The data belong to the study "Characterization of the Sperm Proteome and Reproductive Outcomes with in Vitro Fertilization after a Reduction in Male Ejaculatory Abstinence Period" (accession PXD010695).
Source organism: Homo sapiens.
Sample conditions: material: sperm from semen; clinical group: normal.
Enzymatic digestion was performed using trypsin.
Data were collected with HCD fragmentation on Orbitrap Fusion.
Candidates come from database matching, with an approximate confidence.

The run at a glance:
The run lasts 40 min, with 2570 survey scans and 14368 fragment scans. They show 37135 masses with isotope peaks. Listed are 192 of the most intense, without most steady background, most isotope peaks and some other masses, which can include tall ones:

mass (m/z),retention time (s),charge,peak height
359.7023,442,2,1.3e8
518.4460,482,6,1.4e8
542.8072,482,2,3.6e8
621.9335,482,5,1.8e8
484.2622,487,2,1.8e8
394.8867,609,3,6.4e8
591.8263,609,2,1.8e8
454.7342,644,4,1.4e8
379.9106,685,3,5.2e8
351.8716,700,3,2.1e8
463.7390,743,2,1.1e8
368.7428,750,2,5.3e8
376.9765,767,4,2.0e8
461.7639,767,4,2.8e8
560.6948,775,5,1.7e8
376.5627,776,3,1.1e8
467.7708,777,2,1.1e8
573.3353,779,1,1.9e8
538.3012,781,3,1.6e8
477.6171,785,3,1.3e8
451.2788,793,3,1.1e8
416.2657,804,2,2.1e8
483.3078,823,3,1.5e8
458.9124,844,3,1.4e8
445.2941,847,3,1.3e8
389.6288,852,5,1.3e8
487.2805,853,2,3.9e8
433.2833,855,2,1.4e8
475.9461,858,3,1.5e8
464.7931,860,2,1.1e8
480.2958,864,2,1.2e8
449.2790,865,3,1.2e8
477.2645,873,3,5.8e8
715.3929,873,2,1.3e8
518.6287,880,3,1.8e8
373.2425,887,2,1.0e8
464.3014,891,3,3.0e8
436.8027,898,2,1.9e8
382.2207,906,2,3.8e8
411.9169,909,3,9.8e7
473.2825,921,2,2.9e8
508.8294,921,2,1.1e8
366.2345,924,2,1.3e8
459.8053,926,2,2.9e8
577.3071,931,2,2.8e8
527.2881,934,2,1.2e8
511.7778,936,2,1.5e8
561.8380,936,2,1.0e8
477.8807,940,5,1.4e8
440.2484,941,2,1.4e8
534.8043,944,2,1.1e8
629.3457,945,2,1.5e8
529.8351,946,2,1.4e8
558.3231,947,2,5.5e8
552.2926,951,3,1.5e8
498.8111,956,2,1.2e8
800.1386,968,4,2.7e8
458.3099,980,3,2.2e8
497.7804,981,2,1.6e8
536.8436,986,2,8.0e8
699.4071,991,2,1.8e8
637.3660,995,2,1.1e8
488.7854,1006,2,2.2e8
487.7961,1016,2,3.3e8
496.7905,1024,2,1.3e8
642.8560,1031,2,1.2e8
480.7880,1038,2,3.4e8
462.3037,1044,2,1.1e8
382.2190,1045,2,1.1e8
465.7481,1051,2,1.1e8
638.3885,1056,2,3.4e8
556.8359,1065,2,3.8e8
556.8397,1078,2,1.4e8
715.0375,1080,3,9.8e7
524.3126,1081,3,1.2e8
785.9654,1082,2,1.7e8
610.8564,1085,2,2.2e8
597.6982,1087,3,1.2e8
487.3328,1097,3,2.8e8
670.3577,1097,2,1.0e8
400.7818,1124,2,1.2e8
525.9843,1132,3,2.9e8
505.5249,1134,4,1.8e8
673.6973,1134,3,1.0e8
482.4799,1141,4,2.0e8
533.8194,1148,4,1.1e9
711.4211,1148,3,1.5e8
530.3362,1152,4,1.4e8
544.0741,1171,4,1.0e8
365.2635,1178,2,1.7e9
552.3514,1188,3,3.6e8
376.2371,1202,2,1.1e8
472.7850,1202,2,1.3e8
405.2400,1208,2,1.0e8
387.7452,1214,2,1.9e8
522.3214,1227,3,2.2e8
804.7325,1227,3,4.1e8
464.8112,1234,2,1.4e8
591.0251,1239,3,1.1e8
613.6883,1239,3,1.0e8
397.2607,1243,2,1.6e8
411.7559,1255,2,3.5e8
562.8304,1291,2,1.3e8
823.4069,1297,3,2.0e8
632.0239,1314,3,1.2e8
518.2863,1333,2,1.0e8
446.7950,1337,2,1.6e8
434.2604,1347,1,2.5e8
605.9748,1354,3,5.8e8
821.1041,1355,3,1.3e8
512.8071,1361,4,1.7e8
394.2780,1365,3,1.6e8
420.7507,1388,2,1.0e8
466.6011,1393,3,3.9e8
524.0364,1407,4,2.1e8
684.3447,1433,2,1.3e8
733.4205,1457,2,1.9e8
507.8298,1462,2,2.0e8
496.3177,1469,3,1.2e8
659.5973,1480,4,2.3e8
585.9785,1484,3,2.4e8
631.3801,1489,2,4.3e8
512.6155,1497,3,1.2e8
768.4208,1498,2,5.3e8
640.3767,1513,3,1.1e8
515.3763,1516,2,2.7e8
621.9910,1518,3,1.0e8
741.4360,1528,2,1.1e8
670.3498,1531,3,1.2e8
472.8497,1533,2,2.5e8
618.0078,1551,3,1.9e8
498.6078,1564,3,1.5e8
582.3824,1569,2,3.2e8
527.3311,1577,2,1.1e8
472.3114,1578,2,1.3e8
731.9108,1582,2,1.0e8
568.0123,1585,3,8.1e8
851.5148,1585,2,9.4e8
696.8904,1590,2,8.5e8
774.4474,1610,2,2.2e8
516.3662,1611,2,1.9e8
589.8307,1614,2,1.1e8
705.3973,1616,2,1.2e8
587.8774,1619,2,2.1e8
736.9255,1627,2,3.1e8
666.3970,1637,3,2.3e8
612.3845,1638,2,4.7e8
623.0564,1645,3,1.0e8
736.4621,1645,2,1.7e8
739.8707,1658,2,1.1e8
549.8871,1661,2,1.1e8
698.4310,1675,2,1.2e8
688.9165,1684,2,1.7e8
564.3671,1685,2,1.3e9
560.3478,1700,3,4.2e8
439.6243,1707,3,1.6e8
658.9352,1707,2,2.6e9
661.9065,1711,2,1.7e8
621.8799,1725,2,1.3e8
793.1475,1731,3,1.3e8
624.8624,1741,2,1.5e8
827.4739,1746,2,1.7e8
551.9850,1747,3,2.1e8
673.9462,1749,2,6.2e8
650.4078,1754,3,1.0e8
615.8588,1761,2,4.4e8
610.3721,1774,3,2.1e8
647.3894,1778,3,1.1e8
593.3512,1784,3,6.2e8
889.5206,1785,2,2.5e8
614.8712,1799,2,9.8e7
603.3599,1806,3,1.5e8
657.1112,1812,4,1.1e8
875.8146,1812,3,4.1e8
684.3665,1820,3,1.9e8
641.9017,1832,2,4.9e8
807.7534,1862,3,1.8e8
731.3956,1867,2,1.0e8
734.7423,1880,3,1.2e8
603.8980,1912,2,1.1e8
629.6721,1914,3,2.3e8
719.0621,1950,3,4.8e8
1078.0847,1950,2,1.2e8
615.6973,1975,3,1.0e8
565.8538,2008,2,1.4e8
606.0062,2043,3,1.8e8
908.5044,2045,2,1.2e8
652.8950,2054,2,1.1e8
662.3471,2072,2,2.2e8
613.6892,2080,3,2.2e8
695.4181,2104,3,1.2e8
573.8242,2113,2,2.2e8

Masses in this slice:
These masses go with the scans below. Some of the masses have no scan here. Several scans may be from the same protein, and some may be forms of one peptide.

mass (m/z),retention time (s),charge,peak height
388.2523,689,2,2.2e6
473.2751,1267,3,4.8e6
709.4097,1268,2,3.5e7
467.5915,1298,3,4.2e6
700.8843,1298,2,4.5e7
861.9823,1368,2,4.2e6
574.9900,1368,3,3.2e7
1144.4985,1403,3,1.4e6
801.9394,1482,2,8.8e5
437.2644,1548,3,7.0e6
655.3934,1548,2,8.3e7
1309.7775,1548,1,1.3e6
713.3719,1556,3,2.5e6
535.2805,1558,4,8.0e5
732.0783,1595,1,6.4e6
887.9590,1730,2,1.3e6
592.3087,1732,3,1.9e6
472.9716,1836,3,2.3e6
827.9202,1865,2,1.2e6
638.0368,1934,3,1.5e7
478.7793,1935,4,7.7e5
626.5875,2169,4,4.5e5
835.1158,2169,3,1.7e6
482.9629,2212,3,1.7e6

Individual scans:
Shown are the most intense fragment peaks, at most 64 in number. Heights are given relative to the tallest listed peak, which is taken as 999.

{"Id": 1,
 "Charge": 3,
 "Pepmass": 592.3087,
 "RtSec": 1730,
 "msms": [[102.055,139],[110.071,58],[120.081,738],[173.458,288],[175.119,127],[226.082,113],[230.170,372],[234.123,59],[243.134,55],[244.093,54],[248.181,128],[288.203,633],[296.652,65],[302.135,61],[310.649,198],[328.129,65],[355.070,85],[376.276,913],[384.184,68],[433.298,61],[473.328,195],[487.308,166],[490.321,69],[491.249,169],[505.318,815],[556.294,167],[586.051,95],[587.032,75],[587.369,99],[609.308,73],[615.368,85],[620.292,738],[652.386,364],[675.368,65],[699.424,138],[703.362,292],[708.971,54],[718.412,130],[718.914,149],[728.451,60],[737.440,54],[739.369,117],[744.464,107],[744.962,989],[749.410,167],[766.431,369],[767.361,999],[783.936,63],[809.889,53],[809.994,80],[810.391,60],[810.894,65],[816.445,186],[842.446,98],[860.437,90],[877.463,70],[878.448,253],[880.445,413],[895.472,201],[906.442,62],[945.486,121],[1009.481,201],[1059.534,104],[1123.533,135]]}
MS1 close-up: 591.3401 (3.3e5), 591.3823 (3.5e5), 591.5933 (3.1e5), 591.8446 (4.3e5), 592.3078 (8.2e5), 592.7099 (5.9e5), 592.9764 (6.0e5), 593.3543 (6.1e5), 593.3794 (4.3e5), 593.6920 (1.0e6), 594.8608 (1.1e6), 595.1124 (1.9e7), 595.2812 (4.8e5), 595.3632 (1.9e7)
Candidate: [+229.1629]-M[+15.9949]NEFLENFEK[+229.1629] - 99%
Ions assigned:
376.276  y1
505.318  y2
652.386  y3
766.431  y4
895.472  y5
491.249  b2
620.292  b3
767.361  b4
880.445  b5
1009.481  b6
1123.533  b7
487.308  y2-H2O
749.410  y4-NH3
877.463  y5-H2O
878.448  y5-NH3
556.294  b3-CH4SO
703.362  b4-CH4SO
816.445  b5-CH4SO
945.486  b6-CH4SO
1059.534  b7-CH4SO
739.369  a4
226.082  int NE-H2O
243.134  int LE
244.093  int NE
102.055  imm. E
120.081  imm. F
230.170  whole tag

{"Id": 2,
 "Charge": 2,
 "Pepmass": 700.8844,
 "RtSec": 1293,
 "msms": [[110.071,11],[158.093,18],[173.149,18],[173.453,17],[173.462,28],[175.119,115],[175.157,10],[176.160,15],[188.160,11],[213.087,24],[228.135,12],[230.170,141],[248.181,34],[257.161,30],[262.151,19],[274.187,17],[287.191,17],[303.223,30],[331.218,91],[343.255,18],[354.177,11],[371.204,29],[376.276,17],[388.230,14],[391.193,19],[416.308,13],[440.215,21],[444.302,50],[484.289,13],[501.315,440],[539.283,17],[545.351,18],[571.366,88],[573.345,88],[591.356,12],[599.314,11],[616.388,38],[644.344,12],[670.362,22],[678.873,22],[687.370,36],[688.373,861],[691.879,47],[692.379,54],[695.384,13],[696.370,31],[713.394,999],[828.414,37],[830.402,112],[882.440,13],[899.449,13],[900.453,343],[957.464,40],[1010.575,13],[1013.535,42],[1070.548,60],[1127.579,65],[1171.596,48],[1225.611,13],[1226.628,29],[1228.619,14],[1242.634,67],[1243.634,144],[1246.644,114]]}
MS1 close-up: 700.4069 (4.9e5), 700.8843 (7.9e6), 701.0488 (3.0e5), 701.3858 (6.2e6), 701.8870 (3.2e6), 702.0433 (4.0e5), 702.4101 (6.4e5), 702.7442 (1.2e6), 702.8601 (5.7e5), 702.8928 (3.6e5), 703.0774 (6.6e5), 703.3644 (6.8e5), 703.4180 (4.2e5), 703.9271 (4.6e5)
Candidate: [+229.1629]-TLEDPDLNVR - 99%
Ions assigned:
175.119  y1
274.187  y2
388.230  y3
501.315  y4
713.394  y6
828.414  y7
957.464  y8
1070.548  y9
331.218  b1
444.302  b2
573.345  b3
688.373  b4
900.453  b6
1013.535  b7
1127.579  b8
158.093  y1-NH3
257.161  y2-NH3
371.204  y3-NH3
484.289  y4-NH3
599.314  y5-NH3
695.384  y6-H2O
696.370  y6-NH3
670.362  b4-H2O
882.440  b6-H2O
303.223  a1
416.308  a2
545.351  a3
691.879  p-H2O++
213.087  int DP
228.135  int LN
440.215  int PDLN
539.283  int PDLNV
230.170  whole tag
692.379  p-H2O++ 13C

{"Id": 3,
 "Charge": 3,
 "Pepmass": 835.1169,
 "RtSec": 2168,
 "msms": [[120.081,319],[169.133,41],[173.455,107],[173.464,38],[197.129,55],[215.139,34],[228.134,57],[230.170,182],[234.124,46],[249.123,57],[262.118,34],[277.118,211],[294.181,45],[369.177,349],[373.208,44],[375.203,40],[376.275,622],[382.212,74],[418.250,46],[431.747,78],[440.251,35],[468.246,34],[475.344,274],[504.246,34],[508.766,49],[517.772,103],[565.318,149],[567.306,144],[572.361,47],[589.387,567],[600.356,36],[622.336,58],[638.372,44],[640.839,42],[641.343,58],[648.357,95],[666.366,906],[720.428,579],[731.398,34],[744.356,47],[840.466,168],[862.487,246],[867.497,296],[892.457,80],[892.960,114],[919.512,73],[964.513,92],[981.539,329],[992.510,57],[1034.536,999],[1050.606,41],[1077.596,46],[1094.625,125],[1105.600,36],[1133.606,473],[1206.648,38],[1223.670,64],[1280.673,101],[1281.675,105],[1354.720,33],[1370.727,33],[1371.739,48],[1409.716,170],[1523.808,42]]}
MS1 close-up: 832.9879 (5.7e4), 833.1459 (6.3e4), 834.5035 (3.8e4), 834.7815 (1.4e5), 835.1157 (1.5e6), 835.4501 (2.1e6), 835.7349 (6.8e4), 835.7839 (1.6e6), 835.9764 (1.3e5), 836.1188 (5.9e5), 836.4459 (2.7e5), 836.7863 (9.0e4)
Candidate: [+229.1629]-TSFTPVGDVFELNFMNVK[+229.1629] - 99%
Ions assigned:
376.275  y1
475.344  y2
589.387  y3
720.428  y4
867.497  y5
981.539  y6
1094.625  y7
1223.670  y8
1370.727  y9
418.250  b2
565.318  b3
666.366  b4
862.487  b6
919.512  b7
1034.536  b8
1133.606  b9
1280.673  b10
1409.716  b11
572.361  y3-NH3
964.513  y6-NH3
1077.596  y7-NH3
1206.648  y8-NH3
648.357  b4-H2O
638.372  a4
169.133  int PV-CO
197.129  int PV
228.134  int LN
234.124  int NF-CO
249.123  int FT
262.118  int NF
277.118  int FE
369.177  int PVGD
375.203  int LNF
468.246  int PVGDV
504.246  int FELN
120.081  imm. F
230.170  whole tag
1281.675  b10 13C
1371.739  y9 13C

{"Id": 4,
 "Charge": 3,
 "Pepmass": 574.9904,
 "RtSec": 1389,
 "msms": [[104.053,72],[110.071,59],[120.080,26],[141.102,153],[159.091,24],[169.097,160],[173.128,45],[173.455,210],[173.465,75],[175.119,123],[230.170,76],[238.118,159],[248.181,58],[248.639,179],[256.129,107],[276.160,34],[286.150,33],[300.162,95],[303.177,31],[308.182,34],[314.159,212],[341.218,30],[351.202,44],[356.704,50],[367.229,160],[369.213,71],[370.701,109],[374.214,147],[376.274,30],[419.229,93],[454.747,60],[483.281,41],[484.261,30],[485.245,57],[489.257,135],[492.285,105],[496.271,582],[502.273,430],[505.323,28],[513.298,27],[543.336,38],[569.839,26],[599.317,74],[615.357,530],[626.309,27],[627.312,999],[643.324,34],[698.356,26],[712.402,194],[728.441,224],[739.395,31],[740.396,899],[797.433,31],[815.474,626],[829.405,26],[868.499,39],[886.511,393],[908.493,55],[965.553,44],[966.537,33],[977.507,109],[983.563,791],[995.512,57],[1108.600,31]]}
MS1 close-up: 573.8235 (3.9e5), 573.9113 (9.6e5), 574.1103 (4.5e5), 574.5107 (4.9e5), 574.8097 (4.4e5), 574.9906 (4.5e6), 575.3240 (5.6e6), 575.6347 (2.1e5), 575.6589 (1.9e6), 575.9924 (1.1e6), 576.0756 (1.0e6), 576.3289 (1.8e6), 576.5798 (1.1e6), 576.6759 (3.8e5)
Candidate: [+229.1629]-HEMLPASLIQAQR - 99%
Ions assigned:
175.119  y1
303.177  y2
374.214  y3
502.273  y4
615.357  y5
308.182  y5++
728.441  y6
815.474  y7
886.511  y8
983.563  y9
492.285  y9++
367.229  b1
496.271  b2
248.639  b2++
627.312  b3
314.159  b3++
740.396  b4
370.701  b4++
419.229  b5++
908.493  b6
454.747  b6++
995.512  b7
1108.600  b8
286.150  y2-NH3
484.261  y4-H2O
485.245  y4-NH3
868.499  y8-H2O
965.553  y9-H2O
966.537  y9-NH3
483.281  y9-H2O++
977.507  b7-H2O
489.257  b7-H2O++
599.317  a3
712.402  a4
141.102  int PA-CO
169.097  int PA
238.118  int PAS-H2O
256.129  int PAS
369.213  int LPAS
104.053  imm. M
110.071  imm. H
230.170  whole tag

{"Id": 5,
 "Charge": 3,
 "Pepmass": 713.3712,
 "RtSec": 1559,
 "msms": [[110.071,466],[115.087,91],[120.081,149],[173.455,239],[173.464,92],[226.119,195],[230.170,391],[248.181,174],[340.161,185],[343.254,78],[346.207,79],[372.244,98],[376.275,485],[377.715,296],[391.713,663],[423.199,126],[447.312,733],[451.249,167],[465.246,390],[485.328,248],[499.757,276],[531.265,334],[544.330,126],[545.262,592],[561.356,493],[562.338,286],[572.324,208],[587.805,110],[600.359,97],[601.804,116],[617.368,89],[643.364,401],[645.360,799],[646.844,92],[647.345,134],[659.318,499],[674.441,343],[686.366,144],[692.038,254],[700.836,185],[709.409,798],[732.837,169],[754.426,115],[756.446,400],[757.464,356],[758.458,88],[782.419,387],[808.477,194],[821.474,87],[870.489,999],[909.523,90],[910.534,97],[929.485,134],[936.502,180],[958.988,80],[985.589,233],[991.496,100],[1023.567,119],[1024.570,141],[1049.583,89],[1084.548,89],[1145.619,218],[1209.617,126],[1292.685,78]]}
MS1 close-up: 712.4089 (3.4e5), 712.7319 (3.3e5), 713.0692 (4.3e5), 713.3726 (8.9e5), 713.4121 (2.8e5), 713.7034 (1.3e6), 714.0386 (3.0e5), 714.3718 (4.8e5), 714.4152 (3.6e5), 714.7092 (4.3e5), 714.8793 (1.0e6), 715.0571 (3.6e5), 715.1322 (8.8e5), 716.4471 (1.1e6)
Candidate: [+229.1629]-AALC[+57.0215]HFC[+57.0215]IDM[+15.9949]LNAK[+229.1629] - 99%
Ions assigned:
376.275  y1
447.312  y2
561.356  y3
674.441  y4
821.474  y5
936.502  y6
1049.583  y7
1209.617  y8
372.244  b2
485.328  b3
645.360  b4
782.419  b5
391.713  b5++
929.485  b6
465.246  b6++
545.262  b7++
601.804  b8++
659.318  b9++
732.837  b10++
544.330  y3-NH3
985.589  y7-CH4SO
1145.619  y8-CH4SO
1292.685  y9-CH4SO
617.368  a4
754.426  a5
692.038  p-CH4SO+++
110.071  imm. H
120.081  imm. F
230.170  whole tag

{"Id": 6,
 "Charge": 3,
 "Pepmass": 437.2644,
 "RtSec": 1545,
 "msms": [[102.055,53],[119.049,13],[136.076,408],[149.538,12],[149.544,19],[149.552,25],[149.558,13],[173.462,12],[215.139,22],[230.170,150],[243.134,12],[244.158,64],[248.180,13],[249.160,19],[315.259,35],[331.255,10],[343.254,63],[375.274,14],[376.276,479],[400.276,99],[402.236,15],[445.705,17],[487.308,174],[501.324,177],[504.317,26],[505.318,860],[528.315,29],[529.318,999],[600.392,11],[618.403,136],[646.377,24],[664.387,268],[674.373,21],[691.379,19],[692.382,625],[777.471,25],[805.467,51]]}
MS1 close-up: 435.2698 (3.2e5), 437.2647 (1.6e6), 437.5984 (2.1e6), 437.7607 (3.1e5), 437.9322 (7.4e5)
Candidate: [+229.1629]-IGEYLEK[+229.1629] - 99%
Ions assigned:
376.276  y1
505.318  y2
618.403  y3
343.254  b1
400.276  b2
529.318  b3
692.382  b4
805.467  b5
487.308  y2-H2O
244.158  y2-H2O++
600.392  y3-H2O
674.373  b4-H2O
315.259  a1
501.324  a3
664.387  a4
777.471  a5
215.139  int LE-CO
243.134  int LE
102.055  imm. E
136.076  imm. Y
230.170  whole tag

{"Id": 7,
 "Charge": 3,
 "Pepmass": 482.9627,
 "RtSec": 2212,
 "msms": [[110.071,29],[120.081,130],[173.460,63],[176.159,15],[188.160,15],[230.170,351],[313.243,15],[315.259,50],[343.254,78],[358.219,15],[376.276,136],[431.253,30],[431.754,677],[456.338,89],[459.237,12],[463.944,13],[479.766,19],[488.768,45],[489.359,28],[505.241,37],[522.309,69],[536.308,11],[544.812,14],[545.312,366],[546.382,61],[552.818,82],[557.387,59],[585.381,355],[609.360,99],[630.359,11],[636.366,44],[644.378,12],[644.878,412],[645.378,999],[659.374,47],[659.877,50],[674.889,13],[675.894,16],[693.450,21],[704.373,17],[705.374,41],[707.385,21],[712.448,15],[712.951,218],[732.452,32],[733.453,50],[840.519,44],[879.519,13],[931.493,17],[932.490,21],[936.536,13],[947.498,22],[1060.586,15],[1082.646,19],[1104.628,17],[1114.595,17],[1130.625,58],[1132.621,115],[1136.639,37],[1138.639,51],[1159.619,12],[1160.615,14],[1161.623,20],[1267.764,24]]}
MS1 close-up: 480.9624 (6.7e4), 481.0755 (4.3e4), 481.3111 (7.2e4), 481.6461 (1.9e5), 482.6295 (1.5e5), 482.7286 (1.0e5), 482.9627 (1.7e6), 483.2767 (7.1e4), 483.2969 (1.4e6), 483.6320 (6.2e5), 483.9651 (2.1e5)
Candidate: no reliable match

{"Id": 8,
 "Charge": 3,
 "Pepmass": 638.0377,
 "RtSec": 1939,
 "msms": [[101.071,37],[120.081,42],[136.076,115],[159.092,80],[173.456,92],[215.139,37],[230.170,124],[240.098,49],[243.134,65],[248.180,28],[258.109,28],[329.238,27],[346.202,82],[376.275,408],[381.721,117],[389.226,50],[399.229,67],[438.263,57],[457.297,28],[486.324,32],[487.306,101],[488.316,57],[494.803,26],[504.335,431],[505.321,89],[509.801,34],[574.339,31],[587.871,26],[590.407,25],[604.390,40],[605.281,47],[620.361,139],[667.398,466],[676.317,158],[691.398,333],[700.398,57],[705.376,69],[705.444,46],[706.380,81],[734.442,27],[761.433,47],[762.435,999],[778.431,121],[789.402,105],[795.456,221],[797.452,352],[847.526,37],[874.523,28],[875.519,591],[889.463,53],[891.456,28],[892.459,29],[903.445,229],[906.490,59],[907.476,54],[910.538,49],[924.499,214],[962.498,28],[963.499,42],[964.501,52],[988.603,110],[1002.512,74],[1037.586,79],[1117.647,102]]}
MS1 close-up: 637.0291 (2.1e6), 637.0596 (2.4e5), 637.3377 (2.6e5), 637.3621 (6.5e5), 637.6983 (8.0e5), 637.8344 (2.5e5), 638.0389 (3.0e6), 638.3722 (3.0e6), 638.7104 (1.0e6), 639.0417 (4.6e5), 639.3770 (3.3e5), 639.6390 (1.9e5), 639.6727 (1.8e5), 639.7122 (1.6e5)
Candidate: [+229.1629]-VAGYAALLEQYQK[+229.1629] - 99%
Ions assigned:
376.275  y1
504.335  y2
667.398  y3
795.456  y4
924.499  y5
1037.586  y6
329.238  b1
457.297  b3
620.361  b4
691.398  b5
762.435  b6
875.519  b7
988.603  b8
1117.647  b9
486.324  y2-H2O
487.306  y2-NH3
778.431  y4-NH3
906.490  y5-H2O
907.476  y5-NH3
734.442  a6
847.526  a7
215.139  int LE-CO
240.098  int EQ-H2O
243.134  int LE
258.109  int EQ
101.071  imm. Q
136.076  imm. Y
230.170  whole tag
Probable co-eluting peptide: [+229.1629]-DMEALNVLPPDVLTR (3+), giving y4 488.316, b3 605.281, b4 676.317, y6 700.398, b5 789.402, y7 797.452, b6 903.445, y8 910.538, b7 1002.512

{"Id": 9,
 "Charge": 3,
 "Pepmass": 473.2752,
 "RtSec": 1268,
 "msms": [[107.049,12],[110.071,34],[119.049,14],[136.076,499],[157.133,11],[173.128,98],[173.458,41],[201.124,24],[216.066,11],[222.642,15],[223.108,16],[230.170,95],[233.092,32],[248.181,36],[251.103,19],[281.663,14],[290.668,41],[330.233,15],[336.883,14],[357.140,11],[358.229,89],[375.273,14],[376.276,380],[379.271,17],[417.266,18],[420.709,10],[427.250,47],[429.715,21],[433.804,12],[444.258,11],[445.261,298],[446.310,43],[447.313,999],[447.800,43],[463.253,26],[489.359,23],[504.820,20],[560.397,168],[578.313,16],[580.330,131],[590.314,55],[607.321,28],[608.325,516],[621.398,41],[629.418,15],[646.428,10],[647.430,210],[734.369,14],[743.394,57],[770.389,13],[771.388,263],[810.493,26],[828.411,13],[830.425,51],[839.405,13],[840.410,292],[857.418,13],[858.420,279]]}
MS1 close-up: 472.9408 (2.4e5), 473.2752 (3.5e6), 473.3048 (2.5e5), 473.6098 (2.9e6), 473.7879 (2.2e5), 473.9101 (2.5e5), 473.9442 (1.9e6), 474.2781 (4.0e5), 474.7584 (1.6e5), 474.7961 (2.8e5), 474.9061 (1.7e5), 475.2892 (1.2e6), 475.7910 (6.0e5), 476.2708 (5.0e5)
Candidate: [+229.1629]-QSYYSIAK[+229.1629] - 99%
Ions assigned:
376.276  y1
447.313  y2
560.397  y3
647.430  y4
810.493  y5
358.229  b1
445.261  b2
608.325  b3
771.388  b4
858.420  b5
629.418  y4-H2O
427.250  b2-H2O
590.314  b3-H2O
840.410  b5-H2O
330.233  a1
417.266  a2
580.330  a3
743.394  a4
830.425  a5
173.128  int SI-CO
201.124  int SI
223.108  int SY-CO
233.092  int SY-H2O
251.103  int SY
136.076  imm. Y
230.170  whole tag

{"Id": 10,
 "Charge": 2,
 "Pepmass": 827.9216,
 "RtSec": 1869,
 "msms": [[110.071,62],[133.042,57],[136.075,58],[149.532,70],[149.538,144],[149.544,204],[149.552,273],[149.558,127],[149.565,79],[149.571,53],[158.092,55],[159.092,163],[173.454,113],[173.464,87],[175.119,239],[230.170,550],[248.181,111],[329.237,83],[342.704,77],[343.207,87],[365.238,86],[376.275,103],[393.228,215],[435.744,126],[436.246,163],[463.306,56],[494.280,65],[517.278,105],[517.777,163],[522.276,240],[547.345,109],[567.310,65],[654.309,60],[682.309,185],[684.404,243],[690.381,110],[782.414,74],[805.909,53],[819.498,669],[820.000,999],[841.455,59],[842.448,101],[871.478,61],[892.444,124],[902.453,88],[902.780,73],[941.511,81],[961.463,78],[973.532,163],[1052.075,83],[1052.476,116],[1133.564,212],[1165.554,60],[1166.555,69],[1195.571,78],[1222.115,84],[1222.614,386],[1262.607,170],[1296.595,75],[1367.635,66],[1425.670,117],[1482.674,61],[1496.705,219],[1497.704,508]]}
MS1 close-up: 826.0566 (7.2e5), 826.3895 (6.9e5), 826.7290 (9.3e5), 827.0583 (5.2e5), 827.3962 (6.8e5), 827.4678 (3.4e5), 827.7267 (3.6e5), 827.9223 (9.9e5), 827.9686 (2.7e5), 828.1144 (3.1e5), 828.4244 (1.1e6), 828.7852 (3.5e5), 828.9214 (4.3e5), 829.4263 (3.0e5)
Candidate: [+229.1629]-YEC[+57.0215]PIC[+57.0215]LMALR - 99%
Ions assigned:
175.119  y1
973.532  y8
1133.564  y9
1262.607  y10
522.276  b2
682.309  b3
892.444  b5
1052.476  b6
1165.554  b7
1296.595  b8
1367.635  b9
158.092  y1-NH3
365.238  a1
494.280  a2
654.309  a3
133.042  imm. C(cam)
136.075  imm. Y
230.170  whole tag
1166.555  b7 13C

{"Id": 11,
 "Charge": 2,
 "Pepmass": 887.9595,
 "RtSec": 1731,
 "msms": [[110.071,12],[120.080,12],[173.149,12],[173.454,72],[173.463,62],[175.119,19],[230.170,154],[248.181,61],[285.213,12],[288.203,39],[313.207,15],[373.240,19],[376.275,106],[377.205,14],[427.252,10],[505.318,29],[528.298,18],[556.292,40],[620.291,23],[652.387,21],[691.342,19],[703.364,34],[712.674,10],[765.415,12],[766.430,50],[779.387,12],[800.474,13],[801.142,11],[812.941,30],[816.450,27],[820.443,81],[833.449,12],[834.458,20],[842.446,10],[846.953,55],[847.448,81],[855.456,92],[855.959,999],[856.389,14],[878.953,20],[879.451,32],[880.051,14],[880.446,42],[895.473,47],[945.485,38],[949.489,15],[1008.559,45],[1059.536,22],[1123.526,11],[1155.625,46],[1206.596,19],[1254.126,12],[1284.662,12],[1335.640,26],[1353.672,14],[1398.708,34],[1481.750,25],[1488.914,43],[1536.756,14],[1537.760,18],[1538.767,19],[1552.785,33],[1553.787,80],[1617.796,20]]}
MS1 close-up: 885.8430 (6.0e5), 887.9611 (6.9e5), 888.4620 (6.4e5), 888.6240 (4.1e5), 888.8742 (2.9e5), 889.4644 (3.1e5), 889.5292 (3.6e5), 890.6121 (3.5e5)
The same neutral mass as scan 1, at another charge and at about the same time. The peaks in common include that scan's b3, b5, b7, y1, y2, y3, y4 and y5.
Candidate: [+229.1629]-M[+15.9949]NEFLENFEK[+229.1629] - 99%
Ions assigned:
376.275  y1
505.318  y2
652.387  y3
766.430  y4
895.473  y5
1008.559  y6
1155.625  y7
1284.662  y8
1398.708  y9
377.205  b1
620.291  b3
880.446  b5
1123.526  b7
691.342  y9-NH3++
427.252  b2-CH4SO
556.292  b3-CH4SO
703.364  b4-CH4SO
816.450  b5-CH4SO
945.485  b6-CH4SO
1059.536  b7-CH4SO
1206.596  b8-CH4SO
1335.640  b9-CH4SO
855.959  p-CH4SO++
878.953  p-H2O++
879.451  p-NH3++
120.080  imm. F
230.170  whole tag

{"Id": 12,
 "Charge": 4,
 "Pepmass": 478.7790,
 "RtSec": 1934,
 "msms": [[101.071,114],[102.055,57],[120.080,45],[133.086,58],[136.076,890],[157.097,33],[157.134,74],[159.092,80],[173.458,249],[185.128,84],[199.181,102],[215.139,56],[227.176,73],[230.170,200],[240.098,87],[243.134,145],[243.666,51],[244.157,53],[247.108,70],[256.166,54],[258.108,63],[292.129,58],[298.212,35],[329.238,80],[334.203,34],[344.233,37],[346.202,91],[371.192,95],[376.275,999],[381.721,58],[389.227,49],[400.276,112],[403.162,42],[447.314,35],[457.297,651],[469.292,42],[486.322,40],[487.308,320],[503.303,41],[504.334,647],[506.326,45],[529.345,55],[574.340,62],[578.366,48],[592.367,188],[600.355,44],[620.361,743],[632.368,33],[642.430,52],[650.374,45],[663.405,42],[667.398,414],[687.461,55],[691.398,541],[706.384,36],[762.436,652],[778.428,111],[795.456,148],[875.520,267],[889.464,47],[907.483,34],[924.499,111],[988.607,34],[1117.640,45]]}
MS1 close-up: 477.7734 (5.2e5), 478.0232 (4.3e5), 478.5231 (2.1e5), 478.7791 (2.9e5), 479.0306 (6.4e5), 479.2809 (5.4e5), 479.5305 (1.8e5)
The same neutral mass as scan 8, at another charge and at about the same time. Recurring here: scan 8's b7, b8, b9, y1, y2, y3, y4 and y5.
Candidate: [+229.1629]-VAGYAALLEQYQK[+229.1629] - 99%
Ions assigned:
376.275  y1
504.334  y2
667.398  y3
334.203  y3++
795.456  y4
924.499  y5
329.238  b1
400.276  b2
457.297  b3
620.361  b4
691.398  b5
762.436  b6
875.520  b7
988.607  b8
1117.640  b9
486.322  y2-H2O
487.308  y2-NH3
244.157  y2-NH3++
650.374  y3-NH3
778.428  y4-NH3
592.367  a4
663.405  a5
157.134  int AL-CO
185.128  int AL
199.181  int LL-CO
215.139  int LE-CO
227.176  int LL
240.098  int EQ-H2O
243.134  int LE
256.166  int AAL
258.108  int EQ
292.129  int QY
298.212  int ALL
371.192  int LEQ
101.071  imm. Q
102.055  imm. E
136.076  imm. Y
230.170  whole tag

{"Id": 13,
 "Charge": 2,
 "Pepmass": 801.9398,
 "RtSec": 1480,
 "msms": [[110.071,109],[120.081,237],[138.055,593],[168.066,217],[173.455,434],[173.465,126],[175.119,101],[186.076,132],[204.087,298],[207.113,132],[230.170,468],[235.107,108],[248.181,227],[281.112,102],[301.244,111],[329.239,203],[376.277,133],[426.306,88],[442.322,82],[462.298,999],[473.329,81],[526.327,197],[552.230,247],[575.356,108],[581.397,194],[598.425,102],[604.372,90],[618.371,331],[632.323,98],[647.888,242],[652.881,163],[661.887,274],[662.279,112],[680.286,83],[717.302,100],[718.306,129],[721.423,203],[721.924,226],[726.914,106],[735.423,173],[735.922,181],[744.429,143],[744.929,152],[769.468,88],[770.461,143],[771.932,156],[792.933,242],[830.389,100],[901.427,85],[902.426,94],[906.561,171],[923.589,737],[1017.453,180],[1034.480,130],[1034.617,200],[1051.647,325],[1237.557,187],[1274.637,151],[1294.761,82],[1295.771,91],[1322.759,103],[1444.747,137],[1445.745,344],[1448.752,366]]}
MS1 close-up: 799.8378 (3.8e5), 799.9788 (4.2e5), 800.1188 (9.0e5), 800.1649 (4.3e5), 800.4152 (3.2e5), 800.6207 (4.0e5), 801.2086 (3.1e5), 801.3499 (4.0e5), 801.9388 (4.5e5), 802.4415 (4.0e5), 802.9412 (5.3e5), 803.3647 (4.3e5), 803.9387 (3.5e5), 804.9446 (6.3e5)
Candidate: [+229.1629]-VIRPLDQPSSFD - 99%
Ions assigned:
281.112  y2
552.230  y5
680.286  y6
1274.637  y11
329.239  b1
442.322  b2
598.425  b3
923.589  b6
462.298  b6++
1051.647  b7
526.327  b7++
618.371  b9++
1322.759  b10
661.887  b10++
735.423  b11++
662.279  y6-H2O
581.397  b3-NH3
906.561  b6-NH3
1034.617  b7-NH3
652.881  b10-H2O++
726.914  b11-NH3++
301.244  a1
1294.761  a10
792.933  p-H2O++
207.113  int SF-CO
235.107  int SF
120.081  imm. F
230.170  whole tag
735.922  b11++ 13C
1295.771  a10 13C

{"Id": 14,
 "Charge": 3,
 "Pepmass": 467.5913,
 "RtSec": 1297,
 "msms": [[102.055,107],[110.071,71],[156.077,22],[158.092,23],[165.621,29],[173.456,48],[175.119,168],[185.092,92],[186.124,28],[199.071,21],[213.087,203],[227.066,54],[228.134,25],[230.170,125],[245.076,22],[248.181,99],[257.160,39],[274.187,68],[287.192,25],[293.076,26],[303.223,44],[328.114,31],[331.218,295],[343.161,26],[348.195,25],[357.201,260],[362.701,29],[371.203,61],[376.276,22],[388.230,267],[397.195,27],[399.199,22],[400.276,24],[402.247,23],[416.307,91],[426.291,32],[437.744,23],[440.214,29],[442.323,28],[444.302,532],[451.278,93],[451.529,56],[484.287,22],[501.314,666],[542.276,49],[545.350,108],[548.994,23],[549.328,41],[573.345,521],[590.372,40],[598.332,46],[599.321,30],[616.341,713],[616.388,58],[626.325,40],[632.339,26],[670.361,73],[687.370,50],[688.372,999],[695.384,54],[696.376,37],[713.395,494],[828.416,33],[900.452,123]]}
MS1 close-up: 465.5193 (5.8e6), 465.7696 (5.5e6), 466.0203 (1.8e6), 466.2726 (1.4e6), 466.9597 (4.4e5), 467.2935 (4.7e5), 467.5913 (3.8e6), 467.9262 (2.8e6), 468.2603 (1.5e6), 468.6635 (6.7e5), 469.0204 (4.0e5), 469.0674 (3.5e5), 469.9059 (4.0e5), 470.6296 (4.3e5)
Same neutral mass as scan 2, in a different charge state and at about the same time. Recurring here: that scan's b4, b6, y1, y2, y3, y4, y6 and y7.
Candidate: [+229.1629]-TLEDPDLNVR - 99%
Ions assigned:
175.119  y1
274.187  y2
388.230  y3
501.314  y4
616.341  y5
713.395  y6
357.201  y6++
828.416  y7
331.218  b1
444.302  b2
573.345  b3
688.372  b4
900.452  b6
158.092  y1-NH3
257.160  y2-NH3
371.203  y3-NH3
484.287  y4-NH3
598.332  y5-H2O
599.321  y5-NH3
695.384  y6-H2O
348.195  y6-H2O++
426.291  b2-H2O
670.361  b4-H2O
303.223  a1
416.307  a2
545.350  a3
185.092  int DP-CO
213.087  int DP
227.066  int ED-H2O
228.134  int LN
245.076  int ED
328.114  int DPD
343.161  int DLN
440.214  int PDLN
102.055  imm. E
230.170  whole tag

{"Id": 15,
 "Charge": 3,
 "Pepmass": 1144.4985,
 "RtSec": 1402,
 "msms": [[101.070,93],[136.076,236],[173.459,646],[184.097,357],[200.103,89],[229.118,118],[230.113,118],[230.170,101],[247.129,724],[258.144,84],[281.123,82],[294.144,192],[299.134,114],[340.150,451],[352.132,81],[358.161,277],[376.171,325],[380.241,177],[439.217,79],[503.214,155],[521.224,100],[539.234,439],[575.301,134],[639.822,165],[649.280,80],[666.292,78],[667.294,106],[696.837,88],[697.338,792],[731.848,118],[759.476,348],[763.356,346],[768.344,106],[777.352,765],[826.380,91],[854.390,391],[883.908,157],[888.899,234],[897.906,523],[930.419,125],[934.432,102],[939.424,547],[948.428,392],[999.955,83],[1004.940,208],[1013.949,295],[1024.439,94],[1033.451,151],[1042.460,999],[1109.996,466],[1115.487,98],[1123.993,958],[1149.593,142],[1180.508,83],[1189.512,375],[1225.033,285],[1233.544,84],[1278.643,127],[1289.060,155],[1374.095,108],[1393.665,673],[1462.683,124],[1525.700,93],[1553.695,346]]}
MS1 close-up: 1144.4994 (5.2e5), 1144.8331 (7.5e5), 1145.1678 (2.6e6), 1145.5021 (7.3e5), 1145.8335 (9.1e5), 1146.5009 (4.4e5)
Candidate: unassigned

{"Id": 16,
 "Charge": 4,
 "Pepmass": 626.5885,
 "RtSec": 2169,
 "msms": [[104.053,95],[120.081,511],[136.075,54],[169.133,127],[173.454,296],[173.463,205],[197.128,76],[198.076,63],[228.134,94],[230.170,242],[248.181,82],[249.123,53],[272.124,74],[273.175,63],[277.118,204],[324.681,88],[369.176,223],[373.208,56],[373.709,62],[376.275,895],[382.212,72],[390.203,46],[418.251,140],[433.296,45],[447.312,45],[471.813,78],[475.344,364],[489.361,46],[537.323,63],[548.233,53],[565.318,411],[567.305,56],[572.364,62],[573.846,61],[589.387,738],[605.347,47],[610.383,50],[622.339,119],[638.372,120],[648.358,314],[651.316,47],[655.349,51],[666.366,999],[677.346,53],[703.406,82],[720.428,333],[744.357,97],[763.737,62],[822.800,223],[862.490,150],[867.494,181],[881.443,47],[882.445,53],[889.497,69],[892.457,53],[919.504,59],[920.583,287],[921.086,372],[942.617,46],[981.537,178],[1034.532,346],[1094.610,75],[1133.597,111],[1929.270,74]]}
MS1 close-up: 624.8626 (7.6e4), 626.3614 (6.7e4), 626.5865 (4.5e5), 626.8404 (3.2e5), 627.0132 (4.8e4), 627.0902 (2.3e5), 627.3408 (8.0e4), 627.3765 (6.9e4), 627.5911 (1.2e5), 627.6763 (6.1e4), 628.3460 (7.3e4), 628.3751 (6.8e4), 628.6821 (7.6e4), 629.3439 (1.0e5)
Same neutral mass as scan 3, in a different charge state and at about the same time. The peaks in common include that scan's b9, y1, y2, y3, y4, y5, y6 and y7.
Candidate: [+229.1629]-TSFTPVGDVFELNFMNVK[+229.1629] - 99%
Ions assigned:
376.275  y1
475.344  y2
589.387  y3
720.428  y4
867.494  y5
981.537  y6
1094.610  y7
418.251  b2
565.318  b3
666.366  b4
862.490  b6
919.504  b7
1034.532  b8
1133.597  b9
572.364  y3-NH3
703.406  y4-NH3
648.358  b4-H2O
537.323  a3
638.372  a4
169.133  int PV-CO
197.128  int PV
228.134  int LN
249.123  int FT
272.124  int VGD
277.118  int FE
369.176  int PVGD
390.203  int FEL
104.053  imm. M
120.081  imm. F
230.170  whole tag

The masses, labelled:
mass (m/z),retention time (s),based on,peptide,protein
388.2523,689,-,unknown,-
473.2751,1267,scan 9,[+229.1629]-QSYYSIAK[+229.1629],CAND1
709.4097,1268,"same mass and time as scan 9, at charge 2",[+229.1629]-QSYYSIAK[+229.1629],CAND1
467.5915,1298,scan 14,[+229.1629]-TLEDPDLNVR,CAND1
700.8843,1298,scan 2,[+229.1629]-TLEDPDLNVR,CAND1
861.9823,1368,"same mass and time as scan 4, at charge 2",[+229.1629]-HEMLPASLIQAQR,PGD
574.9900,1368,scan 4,[+229.1629]-HEMLPASLIQAQR,PGD
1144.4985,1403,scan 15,unknown,-
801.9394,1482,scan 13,[+229.1629]-VIRPLDQPSSFD,CAND1
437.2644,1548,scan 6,[+229.1629]-IGEYLEK[+229.1629],CAND1
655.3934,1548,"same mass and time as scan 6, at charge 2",[+229.1629]-IGEYLEK[+229.1629],CAND1
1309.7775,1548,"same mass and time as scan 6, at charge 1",[+229.1629]-IGEYLEK[+229.1629],CAND1
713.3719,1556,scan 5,[+229.1629]-AALC[+57.0215]HFC[+57.0215]IDM[+15.9949]LNAK[+229.1629],NAPA
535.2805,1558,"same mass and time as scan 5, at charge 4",[+229.1629]-AALC[+57.0215]HFC[+57.0215]IDM[+15.9949]LNAK[+229.1629],NAPA
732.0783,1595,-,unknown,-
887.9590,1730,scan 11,[+229.1629]-M[+15.9949]NEFLENFEK[+229.1629],NIPSNAP3A
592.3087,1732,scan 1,[+229.1629]-M[+15.9949]NEFLENFEK[+229.1629],NIPSNAP3A
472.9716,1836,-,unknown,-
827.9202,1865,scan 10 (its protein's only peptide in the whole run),[+229.1629]-YEC[+57.0215]PIC[+57.0215]LMALR,TRAF6 (rests on one peptide)
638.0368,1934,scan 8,[+229.1629]-VAGYAALLEQYQK[+229.1629],NAPA
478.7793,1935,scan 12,[+229.1629]-VAGYAALLEQYQK[+229.1629],NAPA
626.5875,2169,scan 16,[+229.1629]-TSFTPVGDVFELNFMNVK[+229.1629],RPN2
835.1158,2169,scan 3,[+229.1629]-TSFTPVGDVFELNFMNVK[+229.1629],RPN2
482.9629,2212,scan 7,unknown,-

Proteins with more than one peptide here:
- Scans 2, 6, 9, 13 and 14: 4 peptides of Cullin-associated NEDD8-dissociated protein 1 (CAND1, Q86VP6). These scans cover residues 249-255, 549-560, 794-801 and 1014-1023 of its 1230 residues.
- Scans 5, 8 and 12: 2 peptides of Alpha-soluble NSF attachment protein (NAPA, P54920). These scans cover residues 168-180 and 209-222 of its 295 residues.